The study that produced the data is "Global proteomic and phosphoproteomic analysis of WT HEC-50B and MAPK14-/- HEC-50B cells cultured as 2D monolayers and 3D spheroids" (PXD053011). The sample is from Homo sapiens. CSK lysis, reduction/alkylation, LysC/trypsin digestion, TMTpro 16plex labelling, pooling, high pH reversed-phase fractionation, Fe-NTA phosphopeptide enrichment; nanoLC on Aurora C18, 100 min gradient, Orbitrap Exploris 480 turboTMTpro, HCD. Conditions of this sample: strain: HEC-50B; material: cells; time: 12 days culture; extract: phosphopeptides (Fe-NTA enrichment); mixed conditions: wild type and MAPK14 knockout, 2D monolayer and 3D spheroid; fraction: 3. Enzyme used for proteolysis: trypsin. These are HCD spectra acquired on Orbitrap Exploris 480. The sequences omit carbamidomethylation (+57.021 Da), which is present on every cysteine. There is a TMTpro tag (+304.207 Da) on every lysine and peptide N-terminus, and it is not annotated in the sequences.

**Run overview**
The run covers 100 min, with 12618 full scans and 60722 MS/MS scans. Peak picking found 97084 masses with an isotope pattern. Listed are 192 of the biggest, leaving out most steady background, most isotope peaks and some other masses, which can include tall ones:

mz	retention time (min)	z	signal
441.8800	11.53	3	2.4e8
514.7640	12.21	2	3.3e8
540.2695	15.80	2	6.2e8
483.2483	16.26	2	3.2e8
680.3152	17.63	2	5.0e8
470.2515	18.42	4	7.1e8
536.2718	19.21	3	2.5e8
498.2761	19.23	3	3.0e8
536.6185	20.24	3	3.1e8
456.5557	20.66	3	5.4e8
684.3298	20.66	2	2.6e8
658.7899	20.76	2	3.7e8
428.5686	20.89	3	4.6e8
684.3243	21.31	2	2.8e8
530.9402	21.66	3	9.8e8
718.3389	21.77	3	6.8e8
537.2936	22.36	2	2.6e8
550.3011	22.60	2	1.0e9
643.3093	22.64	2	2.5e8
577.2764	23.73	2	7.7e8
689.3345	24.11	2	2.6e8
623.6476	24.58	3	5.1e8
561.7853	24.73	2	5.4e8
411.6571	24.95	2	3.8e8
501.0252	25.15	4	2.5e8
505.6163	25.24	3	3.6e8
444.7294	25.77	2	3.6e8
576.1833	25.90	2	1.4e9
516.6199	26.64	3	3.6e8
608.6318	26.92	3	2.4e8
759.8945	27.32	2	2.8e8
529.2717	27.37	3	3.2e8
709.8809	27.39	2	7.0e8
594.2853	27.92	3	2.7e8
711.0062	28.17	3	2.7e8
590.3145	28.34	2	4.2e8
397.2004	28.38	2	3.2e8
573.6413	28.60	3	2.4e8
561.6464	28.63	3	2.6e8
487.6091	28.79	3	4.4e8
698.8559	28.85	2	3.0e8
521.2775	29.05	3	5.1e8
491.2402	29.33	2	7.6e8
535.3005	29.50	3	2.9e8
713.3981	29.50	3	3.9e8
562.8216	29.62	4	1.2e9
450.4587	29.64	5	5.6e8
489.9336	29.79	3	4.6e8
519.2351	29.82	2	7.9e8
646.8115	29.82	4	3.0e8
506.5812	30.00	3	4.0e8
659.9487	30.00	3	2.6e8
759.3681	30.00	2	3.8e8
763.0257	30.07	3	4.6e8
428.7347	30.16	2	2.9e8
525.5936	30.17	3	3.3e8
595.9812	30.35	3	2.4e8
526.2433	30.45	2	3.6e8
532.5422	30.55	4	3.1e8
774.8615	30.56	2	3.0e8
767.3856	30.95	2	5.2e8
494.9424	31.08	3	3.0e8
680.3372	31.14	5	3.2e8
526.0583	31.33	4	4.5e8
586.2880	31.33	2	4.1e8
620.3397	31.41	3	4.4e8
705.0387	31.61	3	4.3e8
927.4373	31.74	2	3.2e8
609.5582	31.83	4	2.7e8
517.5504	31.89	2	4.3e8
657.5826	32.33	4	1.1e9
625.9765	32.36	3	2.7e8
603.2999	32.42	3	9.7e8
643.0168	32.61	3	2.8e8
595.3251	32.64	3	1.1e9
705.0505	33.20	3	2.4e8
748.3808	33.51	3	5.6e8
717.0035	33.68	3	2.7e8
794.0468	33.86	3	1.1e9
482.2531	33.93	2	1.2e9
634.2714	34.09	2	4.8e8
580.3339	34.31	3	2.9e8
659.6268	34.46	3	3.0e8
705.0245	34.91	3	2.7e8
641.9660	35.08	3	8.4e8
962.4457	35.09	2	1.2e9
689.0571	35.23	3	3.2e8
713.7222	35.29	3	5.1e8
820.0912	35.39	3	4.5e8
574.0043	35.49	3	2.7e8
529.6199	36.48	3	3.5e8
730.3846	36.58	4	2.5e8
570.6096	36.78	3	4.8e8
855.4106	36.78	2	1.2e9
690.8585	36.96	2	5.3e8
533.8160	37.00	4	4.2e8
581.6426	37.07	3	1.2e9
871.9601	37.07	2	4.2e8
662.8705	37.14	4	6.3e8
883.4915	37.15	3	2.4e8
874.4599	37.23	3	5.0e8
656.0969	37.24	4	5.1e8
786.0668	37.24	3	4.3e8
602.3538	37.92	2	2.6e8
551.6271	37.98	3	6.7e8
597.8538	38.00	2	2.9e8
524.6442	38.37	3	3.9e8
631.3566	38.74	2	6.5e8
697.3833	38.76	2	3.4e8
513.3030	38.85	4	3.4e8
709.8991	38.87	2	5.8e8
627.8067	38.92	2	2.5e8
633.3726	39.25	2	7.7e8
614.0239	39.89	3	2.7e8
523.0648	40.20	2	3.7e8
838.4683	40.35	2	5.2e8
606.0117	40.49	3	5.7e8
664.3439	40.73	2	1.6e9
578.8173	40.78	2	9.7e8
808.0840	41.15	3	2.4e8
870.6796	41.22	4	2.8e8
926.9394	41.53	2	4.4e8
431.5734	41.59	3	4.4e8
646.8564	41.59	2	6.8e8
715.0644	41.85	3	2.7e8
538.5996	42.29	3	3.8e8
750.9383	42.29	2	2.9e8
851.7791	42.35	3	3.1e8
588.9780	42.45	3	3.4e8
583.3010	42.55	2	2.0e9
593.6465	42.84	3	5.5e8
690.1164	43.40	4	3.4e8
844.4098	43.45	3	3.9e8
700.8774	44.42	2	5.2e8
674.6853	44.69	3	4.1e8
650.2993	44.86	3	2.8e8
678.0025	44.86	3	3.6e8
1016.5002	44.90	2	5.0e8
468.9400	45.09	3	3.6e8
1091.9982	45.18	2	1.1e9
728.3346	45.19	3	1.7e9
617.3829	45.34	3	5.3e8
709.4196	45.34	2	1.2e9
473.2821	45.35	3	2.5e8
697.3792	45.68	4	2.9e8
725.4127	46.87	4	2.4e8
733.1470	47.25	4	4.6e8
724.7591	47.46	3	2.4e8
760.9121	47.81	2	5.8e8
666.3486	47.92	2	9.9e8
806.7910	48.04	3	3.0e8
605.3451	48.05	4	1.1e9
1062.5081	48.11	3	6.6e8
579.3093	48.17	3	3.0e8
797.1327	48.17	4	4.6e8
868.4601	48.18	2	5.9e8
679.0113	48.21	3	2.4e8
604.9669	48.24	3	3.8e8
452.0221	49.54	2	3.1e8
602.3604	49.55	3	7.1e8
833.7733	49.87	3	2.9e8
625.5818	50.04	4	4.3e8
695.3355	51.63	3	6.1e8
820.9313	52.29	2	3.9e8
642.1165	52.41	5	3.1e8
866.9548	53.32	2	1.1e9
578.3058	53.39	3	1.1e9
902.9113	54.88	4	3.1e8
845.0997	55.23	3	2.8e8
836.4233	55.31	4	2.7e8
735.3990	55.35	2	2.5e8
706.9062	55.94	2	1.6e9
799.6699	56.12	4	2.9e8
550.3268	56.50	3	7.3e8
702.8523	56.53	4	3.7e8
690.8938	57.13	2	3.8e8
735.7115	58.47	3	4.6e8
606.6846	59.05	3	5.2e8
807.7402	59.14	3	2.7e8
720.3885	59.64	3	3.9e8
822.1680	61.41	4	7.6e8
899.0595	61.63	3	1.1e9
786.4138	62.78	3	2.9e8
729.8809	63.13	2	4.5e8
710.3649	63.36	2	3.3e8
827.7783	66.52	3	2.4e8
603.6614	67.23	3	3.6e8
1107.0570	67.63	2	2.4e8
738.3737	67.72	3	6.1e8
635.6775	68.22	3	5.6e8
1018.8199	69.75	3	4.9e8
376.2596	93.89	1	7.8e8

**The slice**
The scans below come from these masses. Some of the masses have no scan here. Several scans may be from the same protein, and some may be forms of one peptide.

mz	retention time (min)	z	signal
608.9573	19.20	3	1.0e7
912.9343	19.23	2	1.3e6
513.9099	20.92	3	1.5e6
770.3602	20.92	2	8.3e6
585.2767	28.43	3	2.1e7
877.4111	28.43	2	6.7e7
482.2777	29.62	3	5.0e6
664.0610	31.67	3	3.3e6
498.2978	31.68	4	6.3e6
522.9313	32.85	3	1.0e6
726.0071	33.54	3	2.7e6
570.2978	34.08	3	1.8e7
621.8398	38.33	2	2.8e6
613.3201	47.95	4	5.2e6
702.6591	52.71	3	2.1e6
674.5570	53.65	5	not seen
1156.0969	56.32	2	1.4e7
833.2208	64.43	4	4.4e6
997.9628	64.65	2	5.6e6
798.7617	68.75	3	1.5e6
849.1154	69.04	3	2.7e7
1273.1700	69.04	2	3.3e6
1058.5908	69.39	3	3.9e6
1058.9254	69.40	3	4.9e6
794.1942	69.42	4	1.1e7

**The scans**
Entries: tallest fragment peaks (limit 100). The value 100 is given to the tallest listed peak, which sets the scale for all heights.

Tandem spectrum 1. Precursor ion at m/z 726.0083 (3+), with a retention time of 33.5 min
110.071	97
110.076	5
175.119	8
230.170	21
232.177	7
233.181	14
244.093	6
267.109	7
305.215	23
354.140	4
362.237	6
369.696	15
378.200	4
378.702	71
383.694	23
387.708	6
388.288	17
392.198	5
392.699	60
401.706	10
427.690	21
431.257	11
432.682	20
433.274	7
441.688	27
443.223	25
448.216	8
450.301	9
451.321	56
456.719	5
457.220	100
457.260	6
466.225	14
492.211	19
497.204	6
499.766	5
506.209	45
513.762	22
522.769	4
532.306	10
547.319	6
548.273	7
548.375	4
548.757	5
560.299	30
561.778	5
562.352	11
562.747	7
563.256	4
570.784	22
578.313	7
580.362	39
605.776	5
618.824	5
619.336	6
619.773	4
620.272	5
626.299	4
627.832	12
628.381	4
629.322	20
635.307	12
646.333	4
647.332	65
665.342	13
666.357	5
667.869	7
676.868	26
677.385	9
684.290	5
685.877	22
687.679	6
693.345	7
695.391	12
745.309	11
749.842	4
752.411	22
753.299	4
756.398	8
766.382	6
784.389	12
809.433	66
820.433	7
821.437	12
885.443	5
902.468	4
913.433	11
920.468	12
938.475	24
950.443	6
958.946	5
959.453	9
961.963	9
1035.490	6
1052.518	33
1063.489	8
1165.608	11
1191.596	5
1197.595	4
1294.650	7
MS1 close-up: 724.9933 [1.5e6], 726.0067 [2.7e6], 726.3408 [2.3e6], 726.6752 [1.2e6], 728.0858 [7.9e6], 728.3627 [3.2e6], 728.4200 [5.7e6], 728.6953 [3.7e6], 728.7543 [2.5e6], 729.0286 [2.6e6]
Matched peaks:
ion	m/z
imm. H	110.071
int. NE	244.093
int. HE	267.109
intact tag	305.215
b1	362.237
b5-H3PO4^2+	392.699
b2-H2O	431.257
b5-H2O^2+	432.682
b5^2+	441.688
y1	451.321
b6-H3PO4^2+	457.220
b6-H2O^2+	497.204
b6^2+	506.209
b7-H3PO4^2+	513.762
b3-H2O	560.299
y2-H2O	562.352
b7^2+	562.747
b8-H3PO4^2+	570.784
b3	578.313
y2	580.362
b8^2+	619.773
b8^2+ iso1	620.272
b9-H3PO4^2+	635.307
b4-H3PO4	647.332
y3-H2O	677.385
b9^2+	684.290
parent-H3PO4^3+	693.345
y3	695.391
b4	745.309
b12-H3PO4^2+	749.842
y4	752.411
b5-H3PO4	784.389
y5	809.433
b6-H3PO4	913.433
y6-H2O	920.468
y6	938.475
y7-NH3	1035.490
y7	1052.518
y8	1165.608
y9	1294.650
Match: GSES(ph)HELNEGGDEK 75%; GS(ph)ESHELNEGGDEK 20%
The fragments leave the site open.

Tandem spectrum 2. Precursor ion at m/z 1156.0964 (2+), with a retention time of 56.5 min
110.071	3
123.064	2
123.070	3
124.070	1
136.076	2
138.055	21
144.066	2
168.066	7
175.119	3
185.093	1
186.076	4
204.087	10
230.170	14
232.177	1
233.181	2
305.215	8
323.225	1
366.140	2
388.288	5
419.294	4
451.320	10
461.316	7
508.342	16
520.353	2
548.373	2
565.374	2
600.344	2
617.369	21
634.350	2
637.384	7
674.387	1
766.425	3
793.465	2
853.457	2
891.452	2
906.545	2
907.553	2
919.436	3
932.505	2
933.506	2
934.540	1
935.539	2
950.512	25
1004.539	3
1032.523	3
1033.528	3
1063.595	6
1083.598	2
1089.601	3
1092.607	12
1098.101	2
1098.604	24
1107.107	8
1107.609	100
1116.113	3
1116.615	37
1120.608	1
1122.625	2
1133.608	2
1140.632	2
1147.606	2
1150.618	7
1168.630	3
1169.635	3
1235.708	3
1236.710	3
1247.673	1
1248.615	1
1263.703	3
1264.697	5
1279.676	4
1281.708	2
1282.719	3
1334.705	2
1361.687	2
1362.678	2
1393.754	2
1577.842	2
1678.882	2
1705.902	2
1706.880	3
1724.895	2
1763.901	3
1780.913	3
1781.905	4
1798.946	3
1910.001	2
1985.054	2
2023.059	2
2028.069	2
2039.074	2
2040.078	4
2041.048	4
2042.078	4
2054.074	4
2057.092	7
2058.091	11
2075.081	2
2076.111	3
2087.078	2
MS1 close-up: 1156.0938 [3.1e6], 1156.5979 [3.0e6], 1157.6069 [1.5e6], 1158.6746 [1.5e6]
Matched peaks:
ion	m/z
intact tag	305.215
y1	451.320
b1	461.316
y2	508.342
a2	520.353
b3-H3PO4	617.369
y3	637.384
b4-H3PO4	674.387
y4	766.425
y5	853.457
b5	919.436
y6-H2O	932.505
y6-H2O iso1	933.506
b6-H3PO4	934.540
y6	950.512
b6	1032.523
b6 iso1	1033.528
y7	1063.595
parent-H3PO4^2+	1107.107
b8-H3PO4	1150.618
b9-H3PO4	1263.703
y9	1279.676
b9	1361.687
b9 iso1	1362.678
Match: RSS(ph)GFISELPSEEGK 60%; RS(ph)SGFISELPSEEGK 35%
The fragments leave the site open.

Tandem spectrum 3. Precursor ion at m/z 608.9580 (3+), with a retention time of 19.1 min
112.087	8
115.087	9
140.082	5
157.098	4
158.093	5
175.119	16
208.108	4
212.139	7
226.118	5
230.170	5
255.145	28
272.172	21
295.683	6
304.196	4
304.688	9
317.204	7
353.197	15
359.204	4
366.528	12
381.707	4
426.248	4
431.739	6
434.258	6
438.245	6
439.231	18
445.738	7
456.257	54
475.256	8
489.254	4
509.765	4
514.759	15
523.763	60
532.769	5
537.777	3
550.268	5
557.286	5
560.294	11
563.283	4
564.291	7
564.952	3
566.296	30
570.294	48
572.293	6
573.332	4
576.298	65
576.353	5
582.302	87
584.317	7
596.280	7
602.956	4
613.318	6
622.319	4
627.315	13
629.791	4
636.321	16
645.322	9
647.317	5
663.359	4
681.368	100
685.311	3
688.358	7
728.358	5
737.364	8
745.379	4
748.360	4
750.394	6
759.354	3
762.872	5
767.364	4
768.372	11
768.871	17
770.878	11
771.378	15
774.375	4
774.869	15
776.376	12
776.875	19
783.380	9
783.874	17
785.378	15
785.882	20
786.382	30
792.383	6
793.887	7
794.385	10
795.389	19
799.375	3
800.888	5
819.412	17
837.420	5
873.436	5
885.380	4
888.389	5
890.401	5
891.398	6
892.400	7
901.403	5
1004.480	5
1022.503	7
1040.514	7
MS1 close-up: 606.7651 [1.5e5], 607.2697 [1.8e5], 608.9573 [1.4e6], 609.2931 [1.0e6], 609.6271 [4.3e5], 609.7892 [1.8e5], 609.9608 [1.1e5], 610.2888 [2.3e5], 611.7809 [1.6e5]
Matched peaks:
ion	m/z
imm. R-NH3	112.087
y1-NH3	158.093
y1	175.119
int. PQ	226.118
y2-NH3	255.145
y2	272.172
b2^2+	295.683
b3^2+	353.197
y3	359.204
b4^2+	381.707
b1	434.258
y4-H2O	438.245
y4-NH3	439.231
b5^2+	445.738
y4	456.257
b6^2+	489.254
b7-H3PO4^2+	523.763
b8-H3PO4^2+	572.293
b2-NH3	573.332
parent-H3PO4^3+	576.298
y5	584.317
parent-H2O^3+	602.956
b9-H3PO4^2+	636.321
y12-H3PO4^2+	647.317
y6-H2O	663.359
y6	681.368
b9^2+	685.311
b3-NH3	688.358
b11-H3PO4^2+	728.358
b4-NH3	745.379
y7-H3PO4	750.394
y8-H3PO4	837.420
b5-NH3	873.436
y10-H3PO4	1022.503
Match: ERDGQSS(ph)PQPSPR 98%

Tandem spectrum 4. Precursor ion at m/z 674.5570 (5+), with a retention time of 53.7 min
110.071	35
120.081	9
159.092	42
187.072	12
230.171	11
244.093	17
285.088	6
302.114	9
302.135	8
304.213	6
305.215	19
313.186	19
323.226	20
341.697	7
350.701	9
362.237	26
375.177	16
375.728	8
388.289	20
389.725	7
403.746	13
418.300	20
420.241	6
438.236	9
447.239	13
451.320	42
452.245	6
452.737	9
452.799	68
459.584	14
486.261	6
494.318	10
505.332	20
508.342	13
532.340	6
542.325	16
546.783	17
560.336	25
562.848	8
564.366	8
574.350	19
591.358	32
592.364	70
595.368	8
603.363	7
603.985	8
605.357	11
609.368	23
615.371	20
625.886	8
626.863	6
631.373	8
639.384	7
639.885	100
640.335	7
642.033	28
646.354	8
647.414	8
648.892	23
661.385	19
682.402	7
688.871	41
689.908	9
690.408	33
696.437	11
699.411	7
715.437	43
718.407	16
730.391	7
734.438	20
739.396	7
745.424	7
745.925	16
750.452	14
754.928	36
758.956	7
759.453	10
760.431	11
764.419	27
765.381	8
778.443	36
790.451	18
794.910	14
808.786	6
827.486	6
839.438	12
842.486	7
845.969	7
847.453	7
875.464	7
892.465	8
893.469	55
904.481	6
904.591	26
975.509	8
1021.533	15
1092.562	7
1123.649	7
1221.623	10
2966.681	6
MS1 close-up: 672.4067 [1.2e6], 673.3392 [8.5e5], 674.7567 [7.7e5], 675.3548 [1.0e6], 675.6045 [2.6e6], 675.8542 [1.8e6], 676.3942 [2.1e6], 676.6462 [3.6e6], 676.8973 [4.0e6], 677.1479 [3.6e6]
Matched peaks:
ion	m/z
imm. H	110.071
intact tag	305.215
b1	362.237
y1	451.320
y2	508.342
a3	532.340
b3-H2O	542.325
b3	560.336
b4	661.385
a5	690.408
y8-H3PO4^2+	715.437
b5	718.407
y4	734.438
y9-H3PO4^2+	758.956
y9-H3PO4^2+ iso1	759.453
y8^2+	764.419
y10-H3PO4^2+	827.486
b6	847.453
b8	975.509
Match: GPTTGEGALDLSDVHSPPKS(ph)PEGK 98%

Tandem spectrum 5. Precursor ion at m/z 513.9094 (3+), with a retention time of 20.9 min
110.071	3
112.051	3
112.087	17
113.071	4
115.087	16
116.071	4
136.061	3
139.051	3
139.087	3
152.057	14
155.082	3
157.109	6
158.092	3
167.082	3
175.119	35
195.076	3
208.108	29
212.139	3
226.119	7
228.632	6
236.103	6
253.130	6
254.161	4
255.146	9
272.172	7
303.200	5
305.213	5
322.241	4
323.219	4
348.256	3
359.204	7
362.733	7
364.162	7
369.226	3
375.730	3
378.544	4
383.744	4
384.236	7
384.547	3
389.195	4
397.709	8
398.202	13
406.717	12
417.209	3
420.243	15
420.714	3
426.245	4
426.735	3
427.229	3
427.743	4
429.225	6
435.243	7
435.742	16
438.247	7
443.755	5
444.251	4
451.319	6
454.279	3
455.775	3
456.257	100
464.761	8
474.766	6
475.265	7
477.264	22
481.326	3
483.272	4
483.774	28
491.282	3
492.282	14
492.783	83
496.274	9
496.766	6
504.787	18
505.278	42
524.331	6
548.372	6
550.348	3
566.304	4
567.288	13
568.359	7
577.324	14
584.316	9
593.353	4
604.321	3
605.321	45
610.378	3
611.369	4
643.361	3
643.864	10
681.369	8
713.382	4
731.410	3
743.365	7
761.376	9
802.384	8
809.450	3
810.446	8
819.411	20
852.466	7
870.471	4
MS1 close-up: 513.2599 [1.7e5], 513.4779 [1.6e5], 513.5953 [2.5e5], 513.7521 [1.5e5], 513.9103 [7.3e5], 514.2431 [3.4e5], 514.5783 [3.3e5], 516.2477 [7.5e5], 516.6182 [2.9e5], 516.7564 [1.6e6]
Compared with scan 3, this peptide measures about 285.15 Da lighter. Recurring here: that scan's y1, y2, y3, y4, y5 and y6.
Matched peaks:
ion	m/z
imm. R-NH3	112.087
y1-H2O	157.109
y1-NH3	158.092
y1	175.119
y4^2+	228.632
y2-H2O	254.161
y2-NH3	255.146
y2	272.172
intact tag	305.213
y3	359.204
b1	420.243
y4-H2O	438.247
y4	456.257
b2	477.264
y5-H2O	566.304
y5-NH3	567.288
a3	577.324
y5	584.316
b3	605.321
y6	681.369
b5-H3PO4	761.376
Match: DGQSS(ph)PQPSPR 85%; DGQS(ph)SPQPSPR 10%
The fragments leave the site open.

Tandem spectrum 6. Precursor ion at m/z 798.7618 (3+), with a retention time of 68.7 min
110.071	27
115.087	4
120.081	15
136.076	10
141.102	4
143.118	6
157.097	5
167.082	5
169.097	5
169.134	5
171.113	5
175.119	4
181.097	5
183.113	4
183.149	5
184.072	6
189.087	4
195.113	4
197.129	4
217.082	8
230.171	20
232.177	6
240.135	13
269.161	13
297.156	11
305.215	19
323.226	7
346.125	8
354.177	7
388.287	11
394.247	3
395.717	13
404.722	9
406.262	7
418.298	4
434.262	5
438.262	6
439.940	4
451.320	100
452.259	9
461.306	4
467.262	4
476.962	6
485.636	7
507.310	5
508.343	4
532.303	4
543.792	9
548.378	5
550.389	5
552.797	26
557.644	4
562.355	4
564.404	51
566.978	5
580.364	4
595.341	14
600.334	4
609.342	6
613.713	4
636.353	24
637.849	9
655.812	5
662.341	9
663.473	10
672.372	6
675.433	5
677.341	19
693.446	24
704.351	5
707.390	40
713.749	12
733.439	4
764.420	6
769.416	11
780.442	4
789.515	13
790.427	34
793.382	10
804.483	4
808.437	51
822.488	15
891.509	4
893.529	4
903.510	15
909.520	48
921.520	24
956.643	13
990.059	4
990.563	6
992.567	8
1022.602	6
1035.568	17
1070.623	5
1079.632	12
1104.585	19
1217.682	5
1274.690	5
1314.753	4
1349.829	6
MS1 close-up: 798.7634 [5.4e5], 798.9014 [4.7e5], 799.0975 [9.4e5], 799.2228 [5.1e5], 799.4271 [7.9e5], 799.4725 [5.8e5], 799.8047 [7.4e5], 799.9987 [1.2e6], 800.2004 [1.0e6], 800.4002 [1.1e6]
Matched peaks:
ion	m/z
int. LG-CO	143.118
int. LG	171.113
int. SE-CO	189.087
int. SE	217.082
intact tag	305.215
int. SEE	346.125
b1	406.262
y1	451.320
b2	507.310
y2	564.404
b3	636.353
y3-H2O	675.433
y3	693.446
b4	707.390
a5	780.442
b5-H2O	790.427
y4-H2O	804.483
b5	808.437
y4	822.488
y5-H2O	891.509
a6	893.529
b6-H2O	903.510
y5	909.520
b6	921.520
y6	1022.602
b7	1035.568
y7	1079.632
b8-H3PO4	1104.585
b10-H3PO4	1274.690
Match: TTEATLNS(ph)LGISEELK 99%

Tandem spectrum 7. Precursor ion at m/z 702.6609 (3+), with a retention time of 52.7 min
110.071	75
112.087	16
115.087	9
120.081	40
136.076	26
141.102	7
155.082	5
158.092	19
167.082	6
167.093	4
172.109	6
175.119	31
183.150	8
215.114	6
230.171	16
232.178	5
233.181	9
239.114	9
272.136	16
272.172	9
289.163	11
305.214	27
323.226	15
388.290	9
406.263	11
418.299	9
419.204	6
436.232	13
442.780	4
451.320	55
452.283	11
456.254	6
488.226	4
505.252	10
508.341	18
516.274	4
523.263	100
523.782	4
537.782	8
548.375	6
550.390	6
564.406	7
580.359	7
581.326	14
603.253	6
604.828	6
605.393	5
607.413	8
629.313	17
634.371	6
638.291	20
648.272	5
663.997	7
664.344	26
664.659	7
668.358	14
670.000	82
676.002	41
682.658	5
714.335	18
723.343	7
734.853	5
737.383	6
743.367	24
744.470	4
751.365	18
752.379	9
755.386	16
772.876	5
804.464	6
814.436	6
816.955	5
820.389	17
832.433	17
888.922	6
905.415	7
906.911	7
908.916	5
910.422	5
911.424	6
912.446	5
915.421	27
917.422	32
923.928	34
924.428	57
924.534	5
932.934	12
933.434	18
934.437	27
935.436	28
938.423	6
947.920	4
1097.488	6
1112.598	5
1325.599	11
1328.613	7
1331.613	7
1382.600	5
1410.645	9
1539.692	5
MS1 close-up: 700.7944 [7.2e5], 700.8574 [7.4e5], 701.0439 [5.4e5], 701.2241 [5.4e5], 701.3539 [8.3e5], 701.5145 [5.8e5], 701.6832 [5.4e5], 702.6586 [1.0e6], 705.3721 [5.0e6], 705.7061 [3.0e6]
Matched peaks:
ion	m/z
imm. R-NH3	112.087
imm. F	120.081
imm. Y	136.076
y1-NH3	158.092
y1	175.119
y2-NH3	215.114
y3-NH3	272.136
y3	289.163
intact tag	305.214
y4-NH3	419.204
y4	436.232
b1	452.283
y5-H2O	505.252
y5	523.263
b6^2+	537.782
b2	581.326
b8-H3PO4^2+	629.313
y6	638.291
b3	668.358
parent-H3PO4^3+	670.000
y13-H3PO4^2+	714.335
b4-H2O	737.383
b10-H3PO4^2+	743.367
b4	755.386
y8-H3PO4	820.389
b13-H3PO4^2+	888.922
y9-H3PO4	934.437
y9-H3PO4 iso1	935.436
Match: FESSYRNS(ph)LDSFGGR 99%

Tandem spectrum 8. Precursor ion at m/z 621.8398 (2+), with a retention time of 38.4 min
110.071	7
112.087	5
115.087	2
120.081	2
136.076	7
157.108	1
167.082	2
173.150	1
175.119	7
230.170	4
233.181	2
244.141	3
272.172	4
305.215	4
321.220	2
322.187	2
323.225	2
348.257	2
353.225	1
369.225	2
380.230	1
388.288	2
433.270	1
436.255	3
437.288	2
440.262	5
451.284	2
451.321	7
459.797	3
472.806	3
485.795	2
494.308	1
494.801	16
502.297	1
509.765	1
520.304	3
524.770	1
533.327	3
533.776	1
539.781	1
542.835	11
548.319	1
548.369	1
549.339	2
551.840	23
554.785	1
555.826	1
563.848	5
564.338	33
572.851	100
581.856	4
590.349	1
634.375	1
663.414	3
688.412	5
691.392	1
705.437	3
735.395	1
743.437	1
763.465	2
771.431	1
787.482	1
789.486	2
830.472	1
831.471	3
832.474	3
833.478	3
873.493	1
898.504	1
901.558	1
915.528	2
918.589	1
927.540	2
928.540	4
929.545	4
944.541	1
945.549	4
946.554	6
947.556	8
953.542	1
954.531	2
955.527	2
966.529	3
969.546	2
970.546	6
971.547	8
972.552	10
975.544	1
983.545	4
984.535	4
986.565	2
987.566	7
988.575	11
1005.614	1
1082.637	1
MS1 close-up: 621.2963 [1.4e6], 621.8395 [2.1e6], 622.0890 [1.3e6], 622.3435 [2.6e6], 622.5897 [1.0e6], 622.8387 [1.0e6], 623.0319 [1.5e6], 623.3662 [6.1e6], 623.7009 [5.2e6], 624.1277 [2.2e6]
Matched peaks:
ion	m/z
imm. R-NH3	112.087
y1-H2O	157.108
y1	175.119
y2-H3PO4	244.141
intact tag	305.215
b1	436.255
y4-H3PO4	440.262
b5^2+	451.284
b6-H3PO4^2+	485.795
b2	549.339
parent-H3PO4^2+	572.851
b3-NH3	688.412
b3	705.437
b5	901.558
Match: MLRPVS(ph)R 45%

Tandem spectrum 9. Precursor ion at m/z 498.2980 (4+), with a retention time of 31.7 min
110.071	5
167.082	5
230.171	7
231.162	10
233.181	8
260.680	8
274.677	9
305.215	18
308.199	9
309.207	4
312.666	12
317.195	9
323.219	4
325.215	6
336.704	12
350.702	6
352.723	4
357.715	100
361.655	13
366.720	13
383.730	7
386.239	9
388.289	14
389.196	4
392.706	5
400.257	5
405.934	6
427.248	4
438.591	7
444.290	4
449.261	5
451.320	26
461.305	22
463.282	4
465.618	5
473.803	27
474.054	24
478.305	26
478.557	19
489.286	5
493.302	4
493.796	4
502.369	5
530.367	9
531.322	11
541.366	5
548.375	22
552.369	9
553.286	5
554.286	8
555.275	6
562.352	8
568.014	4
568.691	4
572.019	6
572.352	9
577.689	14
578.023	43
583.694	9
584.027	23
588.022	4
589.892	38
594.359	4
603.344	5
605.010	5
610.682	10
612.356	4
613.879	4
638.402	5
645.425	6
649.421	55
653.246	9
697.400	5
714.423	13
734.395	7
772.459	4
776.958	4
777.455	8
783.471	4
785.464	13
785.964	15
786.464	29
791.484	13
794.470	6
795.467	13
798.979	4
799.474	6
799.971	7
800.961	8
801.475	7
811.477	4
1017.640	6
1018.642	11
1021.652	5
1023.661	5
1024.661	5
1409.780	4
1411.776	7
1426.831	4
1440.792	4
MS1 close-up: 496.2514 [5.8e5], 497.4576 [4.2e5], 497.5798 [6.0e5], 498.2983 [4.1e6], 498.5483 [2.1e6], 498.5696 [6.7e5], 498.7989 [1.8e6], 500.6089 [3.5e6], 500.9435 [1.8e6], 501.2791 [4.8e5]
Matched peaks:
ion	m/z
b1^2+	231.162
b2^2+	274.677
intact tag	305.215
y3^2+	325.215
b4-H3PO4^2+	357.715
y6^3+	449.261
y1	451.320
parent-H3PO4^4+	473.803
parent-H3PO4^4+ iso1	474.054
parent-H2O^4+	493.796
b2-NH3	531.322
y4^2+	541.366
y2	552.369
y5^2+	589.892
y3	649.421
b4-H3PO4	714.423
b5-H3PO4	811.477
Match: RSPS(ph)PKPTK 99%

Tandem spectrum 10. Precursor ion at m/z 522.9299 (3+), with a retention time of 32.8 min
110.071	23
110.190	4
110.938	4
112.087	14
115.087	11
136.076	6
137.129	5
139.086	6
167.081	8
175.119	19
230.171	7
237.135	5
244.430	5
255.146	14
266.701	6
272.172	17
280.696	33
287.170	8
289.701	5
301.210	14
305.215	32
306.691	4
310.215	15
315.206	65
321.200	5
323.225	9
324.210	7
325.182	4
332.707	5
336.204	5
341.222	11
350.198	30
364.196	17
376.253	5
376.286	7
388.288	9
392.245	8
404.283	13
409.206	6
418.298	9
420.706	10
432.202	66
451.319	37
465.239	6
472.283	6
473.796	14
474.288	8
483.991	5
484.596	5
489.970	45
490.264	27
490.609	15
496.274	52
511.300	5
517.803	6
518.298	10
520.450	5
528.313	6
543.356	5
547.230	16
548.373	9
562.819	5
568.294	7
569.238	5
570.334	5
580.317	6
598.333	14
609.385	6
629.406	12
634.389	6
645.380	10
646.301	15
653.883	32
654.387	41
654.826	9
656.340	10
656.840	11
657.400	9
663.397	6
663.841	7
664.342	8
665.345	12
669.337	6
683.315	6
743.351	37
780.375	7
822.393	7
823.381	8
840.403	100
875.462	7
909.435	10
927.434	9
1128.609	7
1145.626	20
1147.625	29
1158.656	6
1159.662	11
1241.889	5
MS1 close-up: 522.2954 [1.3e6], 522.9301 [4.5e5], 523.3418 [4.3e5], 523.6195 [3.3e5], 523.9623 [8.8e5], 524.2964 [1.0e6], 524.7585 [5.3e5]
Matched peaks:
ion	m/z
imm. R-NH3	112.087
y1	175.119
y2-NH3	255.146
y2	272.172
b2^2+	280.696
intact tag	305.215
b3-H3PO4^2+	315.206
b3^2+	364.196
a1	376.286
b1	404.283
int. PPVD	409.206
y7^2+	420.706
y3	432.202
b2-NH3	543.356
y4	547.230
b7^2+	568.294
int. PPVDC	569.238
b3-H3PO4	629.406
y5	646.301
y6	743.351
y7-H2O	822.393
y7-NH3	823.381
y7	840.403
Match: VRS(ph)PPVDCPR 99%

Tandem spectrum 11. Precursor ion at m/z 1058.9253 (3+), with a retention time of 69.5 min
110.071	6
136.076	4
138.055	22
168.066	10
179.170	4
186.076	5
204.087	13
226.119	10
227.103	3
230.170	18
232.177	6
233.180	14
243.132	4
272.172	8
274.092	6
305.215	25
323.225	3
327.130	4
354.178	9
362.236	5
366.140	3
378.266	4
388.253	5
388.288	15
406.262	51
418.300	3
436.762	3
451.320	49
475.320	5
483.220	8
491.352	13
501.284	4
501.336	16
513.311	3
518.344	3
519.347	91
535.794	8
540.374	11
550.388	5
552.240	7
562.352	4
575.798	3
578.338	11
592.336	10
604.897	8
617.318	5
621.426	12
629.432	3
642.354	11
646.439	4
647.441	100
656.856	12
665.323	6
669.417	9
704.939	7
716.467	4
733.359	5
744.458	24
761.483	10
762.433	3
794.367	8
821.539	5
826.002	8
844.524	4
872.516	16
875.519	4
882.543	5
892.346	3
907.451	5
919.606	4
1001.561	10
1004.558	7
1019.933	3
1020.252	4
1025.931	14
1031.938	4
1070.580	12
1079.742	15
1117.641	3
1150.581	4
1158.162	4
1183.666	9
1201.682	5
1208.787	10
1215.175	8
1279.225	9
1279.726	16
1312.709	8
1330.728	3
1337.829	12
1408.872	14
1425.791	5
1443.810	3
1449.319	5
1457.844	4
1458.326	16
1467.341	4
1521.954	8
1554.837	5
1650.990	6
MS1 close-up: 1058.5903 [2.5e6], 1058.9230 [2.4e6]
Matched peaks:
ion	m/z
int. PQ	226.119
int. LE	243.132
intact tag	305.215
int. PQQ	354.178
a1	378.266
b1	406.262
y1	451.320
int. PQQE	483.220
a2	491.352
b2-H2O	501.336
b2	519.347
y4^2+	540.374
y2	550.388
int. EK	562.352
y5^2+	604.897
y3-H2O	629.432
y3	647.441
y6^2+	669.417
y7^2+	704.939
a4	716.467
b4	744.458
y8^2+	761.483
int. AEEK	762.433
y9^2+	826.002
a5	844.524
b5	872.516
y10^2+	882.543
b6	1001.561
parent-H3PO4^3+	1025.931
b7-H3PO4	1070.580
y4	1079.742
b8-H3PO4	1183.666
y5	1208.787
b16-H3PO4^2+	1215.175
y17-H3PO4^2+	1279.225
y17-H3PO4^2+ iso1	1279.726
y6	1337.829
y7	1408.872
b10-H3PO4	1425.791
y8	1521.954
b11-H3PO4	1554.837
y9	1650.990
Match: TLPQQES(ph)LEIELAEEKPVK at M+1 99%

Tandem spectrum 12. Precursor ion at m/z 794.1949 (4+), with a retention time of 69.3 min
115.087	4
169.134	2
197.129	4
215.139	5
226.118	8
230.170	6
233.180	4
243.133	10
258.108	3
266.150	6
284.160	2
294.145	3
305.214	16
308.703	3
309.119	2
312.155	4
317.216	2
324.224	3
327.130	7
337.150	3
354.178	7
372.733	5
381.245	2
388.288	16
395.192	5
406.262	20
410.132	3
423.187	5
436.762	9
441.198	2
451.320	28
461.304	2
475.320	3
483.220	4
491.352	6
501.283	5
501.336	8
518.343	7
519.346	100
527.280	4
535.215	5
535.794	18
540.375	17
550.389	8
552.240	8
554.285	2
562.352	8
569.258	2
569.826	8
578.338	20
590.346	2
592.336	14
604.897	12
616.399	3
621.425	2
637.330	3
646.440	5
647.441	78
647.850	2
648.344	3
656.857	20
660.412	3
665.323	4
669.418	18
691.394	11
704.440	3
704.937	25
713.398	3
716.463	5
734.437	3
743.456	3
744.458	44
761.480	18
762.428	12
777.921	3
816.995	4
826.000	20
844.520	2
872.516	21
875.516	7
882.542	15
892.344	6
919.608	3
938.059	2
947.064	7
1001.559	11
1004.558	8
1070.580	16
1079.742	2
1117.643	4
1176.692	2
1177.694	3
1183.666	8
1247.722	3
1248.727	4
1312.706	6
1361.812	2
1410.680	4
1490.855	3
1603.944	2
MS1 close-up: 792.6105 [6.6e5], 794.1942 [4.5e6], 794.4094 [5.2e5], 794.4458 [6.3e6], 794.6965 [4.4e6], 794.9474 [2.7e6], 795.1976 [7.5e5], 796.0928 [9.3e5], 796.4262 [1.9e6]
Matched peaks:
ion	m/z
int. PV-CO	169.134
int. PV	197.129
int. LE-CO	215.139
int. PQ	226.118
int. LE	243.133
int. QE	258.108
intact tag	305.214
y3^2+	324.224
int. PQQ	354.178
b1	406.262
int. ES(ph)L	410.132
y1	451.320
int. PQQE	483.220
a2	491.352
b2-H2O	501.336
b2	519.346
y4^2+	540.375
y2	550.389
int. EK	562.352
y5^2+	604.897
b3	616.399
y3	647.441
y6-H2O^2+	660.412
y6^2+	669.418
int. EEK	691.394
y7^2+	704.937
a4	716.463
b4	744.458
y8^2+	761.480
int. AEEK	762.428
y9-H2O^2+	816.995
y9^2+	826.000
a5	844.520
b5	872.516
y10^2+	882.542
y11-H2O^2+	938.059
y11^2+	947.064
b6	1001.559
b7-H3PO4	1070.580
y4	1079.742
b8-H3PO4	1183.666
b9	1410.680
Match: TLPQQES(ph)LEIELAEEKPVK 99%

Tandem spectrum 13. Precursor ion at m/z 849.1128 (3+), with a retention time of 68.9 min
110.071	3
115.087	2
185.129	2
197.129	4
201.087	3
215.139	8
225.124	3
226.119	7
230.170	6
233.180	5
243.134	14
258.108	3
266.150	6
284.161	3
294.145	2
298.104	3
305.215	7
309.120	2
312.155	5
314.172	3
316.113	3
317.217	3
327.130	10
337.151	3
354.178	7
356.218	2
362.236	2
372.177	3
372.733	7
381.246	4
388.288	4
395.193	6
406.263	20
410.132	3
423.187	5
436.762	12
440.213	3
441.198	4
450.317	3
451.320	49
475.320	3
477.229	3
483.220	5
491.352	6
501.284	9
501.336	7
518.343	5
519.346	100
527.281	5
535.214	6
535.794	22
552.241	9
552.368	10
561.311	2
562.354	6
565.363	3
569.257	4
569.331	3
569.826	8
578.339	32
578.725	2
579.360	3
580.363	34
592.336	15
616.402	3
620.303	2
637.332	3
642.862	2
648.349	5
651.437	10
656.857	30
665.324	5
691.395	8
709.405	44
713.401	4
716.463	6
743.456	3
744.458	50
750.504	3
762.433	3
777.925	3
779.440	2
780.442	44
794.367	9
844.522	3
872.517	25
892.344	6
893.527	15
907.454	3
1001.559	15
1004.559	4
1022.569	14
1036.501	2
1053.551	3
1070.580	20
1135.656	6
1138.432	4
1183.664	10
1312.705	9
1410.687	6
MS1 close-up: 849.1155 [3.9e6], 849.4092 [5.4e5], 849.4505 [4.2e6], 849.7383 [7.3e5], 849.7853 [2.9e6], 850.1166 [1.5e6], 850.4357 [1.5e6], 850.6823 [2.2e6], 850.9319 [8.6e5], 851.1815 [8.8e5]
Relative to scan 12, the neutral mass is about 628.43 Da lighter. The peaks in common include that scan's b1, b2, b3, b4, b5, b6, b9 and y1.
Matched peaks:
ion	m/z
int. LA	185.129
int. AE	201.087
int. LE-CO	215.139
int. LE-H2O	225.124
int. PQ	226.119
int. LE	243.134
int. QE	258.108
intact tag	305.215
int. ELA	314.172
int. PQQ	354.178
int. LEI	356.218
int. EIE	372.177
b1	406.263
int. ES(ph)L	410.132
y1	451.320
int. PQQE	483.220
a2	491.352
b2-H2O	501.336
b2	519.346
y2-H2O	562.354
y2	580.363
b3	616.402
y3-H2O	691.395
y3	709.405
a4	716.463
b4	744.458
y4-H2O	762.433
y4	780.442
a5	844.522
b5	872.517
y5	893.527
b6	1001.559
y6-H2O	1004.559
y6	1022.569
b7-H3PO4	1070.580
y7	1135.656
b8-H3PO4	1183.664
b9-H3PO4	1312.705
b9	1410.687
Match: TLPQQES(ph)LEIELAEEK 99%

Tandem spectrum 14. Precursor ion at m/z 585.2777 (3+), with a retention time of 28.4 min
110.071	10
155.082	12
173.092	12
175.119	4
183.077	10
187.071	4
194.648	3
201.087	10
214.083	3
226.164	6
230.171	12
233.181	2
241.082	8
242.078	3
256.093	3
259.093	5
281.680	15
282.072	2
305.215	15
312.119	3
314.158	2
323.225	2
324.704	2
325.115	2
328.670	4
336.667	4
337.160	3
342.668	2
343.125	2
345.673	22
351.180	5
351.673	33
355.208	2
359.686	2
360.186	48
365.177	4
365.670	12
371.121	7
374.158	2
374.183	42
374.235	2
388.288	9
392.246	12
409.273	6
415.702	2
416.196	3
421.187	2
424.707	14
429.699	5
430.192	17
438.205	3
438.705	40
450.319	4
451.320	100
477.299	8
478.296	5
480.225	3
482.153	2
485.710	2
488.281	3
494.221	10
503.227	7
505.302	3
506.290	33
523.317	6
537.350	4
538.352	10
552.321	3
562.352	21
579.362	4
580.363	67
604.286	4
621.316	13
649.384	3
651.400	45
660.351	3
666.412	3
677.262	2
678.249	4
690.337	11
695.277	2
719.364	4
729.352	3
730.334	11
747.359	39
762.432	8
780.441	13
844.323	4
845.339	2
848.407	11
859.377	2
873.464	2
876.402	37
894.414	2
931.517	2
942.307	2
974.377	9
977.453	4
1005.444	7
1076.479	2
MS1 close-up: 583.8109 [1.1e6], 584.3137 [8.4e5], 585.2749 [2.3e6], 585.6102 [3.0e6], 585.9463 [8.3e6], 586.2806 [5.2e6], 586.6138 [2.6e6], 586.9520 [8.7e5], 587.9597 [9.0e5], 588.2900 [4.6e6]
Matched peaks:
ion	m/z
int. EA-CO	173.092
int. EA-H2O	183.077
int. GE	187.071
int. EA	201.087
y1^2+	226.164
int. EE-H2O	241.082
int. EE	259.093
y2-H2O^2+	281.680
intact tag	305.215
b1	392.246
y1	451.320
a2	478.296
b2-H2O	488.281
b2	506.290
y2-H2O	562.352
y2	580.363
b3-NH3	604.286
b3	621.316
y3	651.400
b4-H3PO4	690.337
b5-H3PO4	747.359
y4-H2O	762.432
y4	780.441
b5	845.339
b6-H3PO4	876.402
b6	974.377
b7-H3PO4	1005.444
b8-H3PO4	1076.479
Match: SNDS(ph)GEEAEK 99%

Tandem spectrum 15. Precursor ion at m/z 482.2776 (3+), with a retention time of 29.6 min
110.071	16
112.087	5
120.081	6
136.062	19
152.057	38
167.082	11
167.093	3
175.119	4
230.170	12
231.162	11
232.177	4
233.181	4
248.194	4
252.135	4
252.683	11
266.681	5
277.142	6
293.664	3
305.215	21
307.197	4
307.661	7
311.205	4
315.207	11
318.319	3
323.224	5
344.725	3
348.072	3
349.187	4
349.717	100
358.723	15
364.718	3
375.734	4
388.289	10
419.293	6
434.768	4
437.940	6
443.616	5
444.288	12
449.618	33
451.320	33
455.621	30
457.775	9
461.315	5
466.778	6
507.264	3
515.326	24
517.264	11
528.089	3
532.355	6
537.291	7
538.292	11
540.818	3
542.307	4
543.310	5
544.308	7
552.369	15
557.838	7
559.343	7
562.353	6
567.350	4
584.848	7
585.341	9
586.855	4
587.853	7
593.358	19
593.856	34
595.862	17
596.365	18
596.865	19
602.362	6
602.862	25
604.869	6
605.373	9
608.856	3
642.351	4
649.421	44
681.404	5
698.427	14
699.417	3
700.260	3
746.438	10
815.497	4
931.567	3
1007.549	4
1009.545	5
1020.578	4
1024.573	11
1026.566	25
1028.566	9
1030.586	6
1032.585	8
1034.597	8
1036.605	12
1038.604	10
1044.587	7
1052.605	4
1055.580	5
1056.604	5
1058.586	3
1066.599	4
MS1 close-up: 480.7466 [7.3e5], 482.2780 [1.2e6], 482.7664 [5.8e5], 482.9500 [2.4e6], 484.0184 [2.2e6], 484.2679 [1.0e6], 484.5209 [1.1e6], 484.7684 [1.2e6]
Matched peaks:
ion	m/z
imm. R-NH3	112.087
b1^2+	231.162
b2^2+	266.681
intact tag	305.215
b3^2+	315.207
b4-H3PO4^2+	349.717
parent-H3PO4^3+	449.618
y1	451.320
b1	461.315
b2-NH3	515.326
b2	532.355
y2	552.369
y3	649.421
b4-H3PO4	698.427
y5-H3PO4	815.497
Match: RAPS(ph)PTK 99%

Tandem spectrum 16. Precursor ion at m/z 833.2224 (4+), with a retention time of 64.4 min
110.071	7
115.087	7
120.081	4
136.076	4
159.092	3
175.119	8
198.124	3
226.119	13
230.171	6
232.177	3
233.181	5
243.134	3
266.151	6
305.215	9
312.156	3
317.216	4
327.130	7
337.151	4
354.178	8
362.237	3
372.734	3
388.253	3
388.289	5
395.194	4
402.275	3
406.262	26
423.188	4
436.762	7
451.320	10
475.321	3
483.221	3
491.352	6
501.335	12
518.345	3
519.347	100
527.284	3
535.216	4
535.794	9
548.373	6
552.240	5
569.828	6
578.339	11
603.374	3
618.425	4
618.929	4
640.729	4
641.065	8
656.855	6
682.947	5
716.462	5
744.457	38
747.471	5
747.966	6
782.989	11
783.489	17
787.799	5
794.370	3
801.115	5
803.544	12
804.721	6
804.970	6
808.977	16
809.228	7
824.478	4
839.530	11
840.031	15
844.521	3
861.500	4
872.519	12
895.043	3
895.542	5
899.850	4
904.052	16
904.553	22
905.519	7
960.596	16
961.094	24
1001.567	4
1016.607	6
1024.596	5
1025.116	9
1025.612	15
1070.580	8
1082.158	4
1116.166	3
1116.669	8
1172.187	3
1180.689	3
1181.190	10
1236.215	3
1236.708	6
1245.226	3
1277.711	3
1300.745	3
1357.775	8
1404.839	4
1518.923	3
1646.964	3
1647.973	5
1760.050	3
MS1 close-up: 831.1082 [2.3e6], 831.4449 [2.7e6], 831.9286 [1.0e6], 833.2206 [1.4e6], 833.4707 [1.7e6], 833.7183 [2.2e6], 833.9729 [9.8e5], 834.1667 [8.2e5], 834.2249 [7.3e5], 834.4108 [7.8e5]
Against scan 12, this peptide measures about 156.11 Da heavier. The peaks in common include scan 12's b1, b2, b4, b5 and b6. Shifted by that mass, divided by the ion's charge: scan 12's y3 to 803.544 (y4 here), y3^2+ to 402.275 (y4^2+ here), y4^2+ to 618.425 (y5^2+ here), y5^2+ to 682.947 (y6^2+ here), y6^2+ to 747.471 (y7^2+ here).
Matched peaks:
ion	m/z
y1	175.119
int. PQ-CO	198.124
int. PQ	226.119
int. LE	243.134
intact tag	305.215
int. PQQ	354.178
y4^2+	402.275
b1	406.262
int. PQQE	483.221
a2	491.352
b2-H2O	501.335
b2	519.347
y5^2+	618.425
y5^2+ iso1	618.929
y11^3+	640.729
y11^3+ iso1	641.065
y6^2+	682.947
a4	716.462
b4	744.457
y7^2+	747.471
y7^2+ iso1	747.966
y8^2+	782.989
y8^2+ iso1	783.489
y4	803.544
y9^2+	839.530
y9^2+ iso1	840.031
a5	844.521
b5	872.519
y10-H2O^2+	895.043
y10-NH3^2+	895.542
y10^2+	904.052
y10^2+ iso1	904.553
y11^2+	960.596
y11^2+ iso1	961.094
b6	1001.567
y12-NH3^2+	1016.607
y12^2+	1025.116
y12^2+ iso1	1025.612
b7-H3PO4	1070.580
y14-H3PO4^2+	1116.166
y15-H3PO4^2+	1180.689
Match: TLPQQES(ph)LEIELAEEKPVKR 99%

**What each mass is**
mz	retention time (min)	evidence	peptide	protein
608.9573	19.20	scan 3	ERDGQSS(ph)PQPSPR	CARMIL1
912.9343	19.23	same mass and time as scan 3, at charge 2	ERDGQSS(ph)PQPSPR	CARMIL1
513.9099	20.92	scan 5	DGQSS(ph)PQPSPR (site uncertain)	CARMIL1
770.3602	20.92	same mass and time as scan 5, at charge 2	DGQSS(ph)PQPSPR (site uncertain)	CARMIL1
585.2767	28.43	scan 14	SNDS(ph)GEEAEK	CARMIL1
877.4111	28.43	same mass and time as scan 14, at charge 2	SNDS(ph)GEEAEK	CARMIL1
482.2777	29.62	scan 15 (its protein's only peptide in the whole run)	RAPS(ph)PTK	RNPS1 (or a close relative) (rests on one peptide)
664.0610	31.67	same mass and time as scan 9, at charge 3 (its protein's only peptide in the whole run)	RSPS(ph)PKPTK	RNPS1 (rests on one peptide)
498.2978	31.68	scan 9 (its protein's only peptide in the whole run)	RSPS(ph)PKPTK	RNPS1 (rests on one peptide)
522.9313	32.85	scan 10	VRS(ph)PPVDCPR	CARMIL1
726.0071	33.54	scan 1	GSES(ph)HELNEGGDEK (site uncertain)	CARMIL1
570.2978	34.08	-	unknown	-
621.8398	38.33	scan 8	MLRPVS(ph)R (only a guess)	CARMIL1, if the peptide is right
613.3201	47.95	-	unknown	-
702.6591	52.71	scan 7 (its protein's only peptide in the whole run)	FESSYRNS(ph)LDSFGGR	ZNF326 (rests on one peptide)
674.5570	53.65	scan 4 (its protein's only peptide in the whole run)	GPTTGEGALDLSDVHSPPKS(ph)PEGK	CEP43 (rests on one peptide)
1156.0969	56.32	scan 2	RSS(ph)GFISELPSEEGK (site uncertain)	CARMIL1
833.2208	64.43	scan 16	TLPQQES(ph)LEIELAEEKPVKR	CARMIL1
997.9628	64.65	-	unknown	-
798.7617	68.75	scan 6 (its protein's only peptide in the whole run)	TTEATLNS(ph)LGISEELK	AXL (rests on one peptide)
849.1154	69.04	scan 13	TLPQQES(ph)LEIELAEEK	CARMIL1
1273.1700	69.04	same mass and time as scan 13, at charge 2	TLPQQES(ph)LEIELAEEK	CARMIL1
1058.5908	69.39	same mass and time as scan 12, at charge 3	TLPQQES(ph)LEIELAEEKPVK	CARMIL1
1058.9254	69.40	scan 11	TLPQQES(ph)LEIELAEEKPVK at M+1	CARMIL1
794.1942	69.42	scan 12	TLPQQES(ph)LEIELAEEKPVK	CARMIL1

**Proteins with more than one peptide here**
- Scans 1, 2, 3, 5, 10, 11, 12, 13, 14 and 16: 9 peptides of F-actin-uncapping protein LRRC16A (CARMIL1, Q5VZK9). These scans cover residues 874-893, 966-980, 1046-1059, 1099-1108, 1309-1321 and 1357-1366 of its 1371 residues. Scan 8 may belong here too.
- Scans 9 and 15: 2 peptides of RNA-binding protein with serine-rich domain 1 (RNPS1, Q15287). These scans cover residues 24-30 and 154-162 of its 305 residues. 1 of the peptides could also come from a close relative.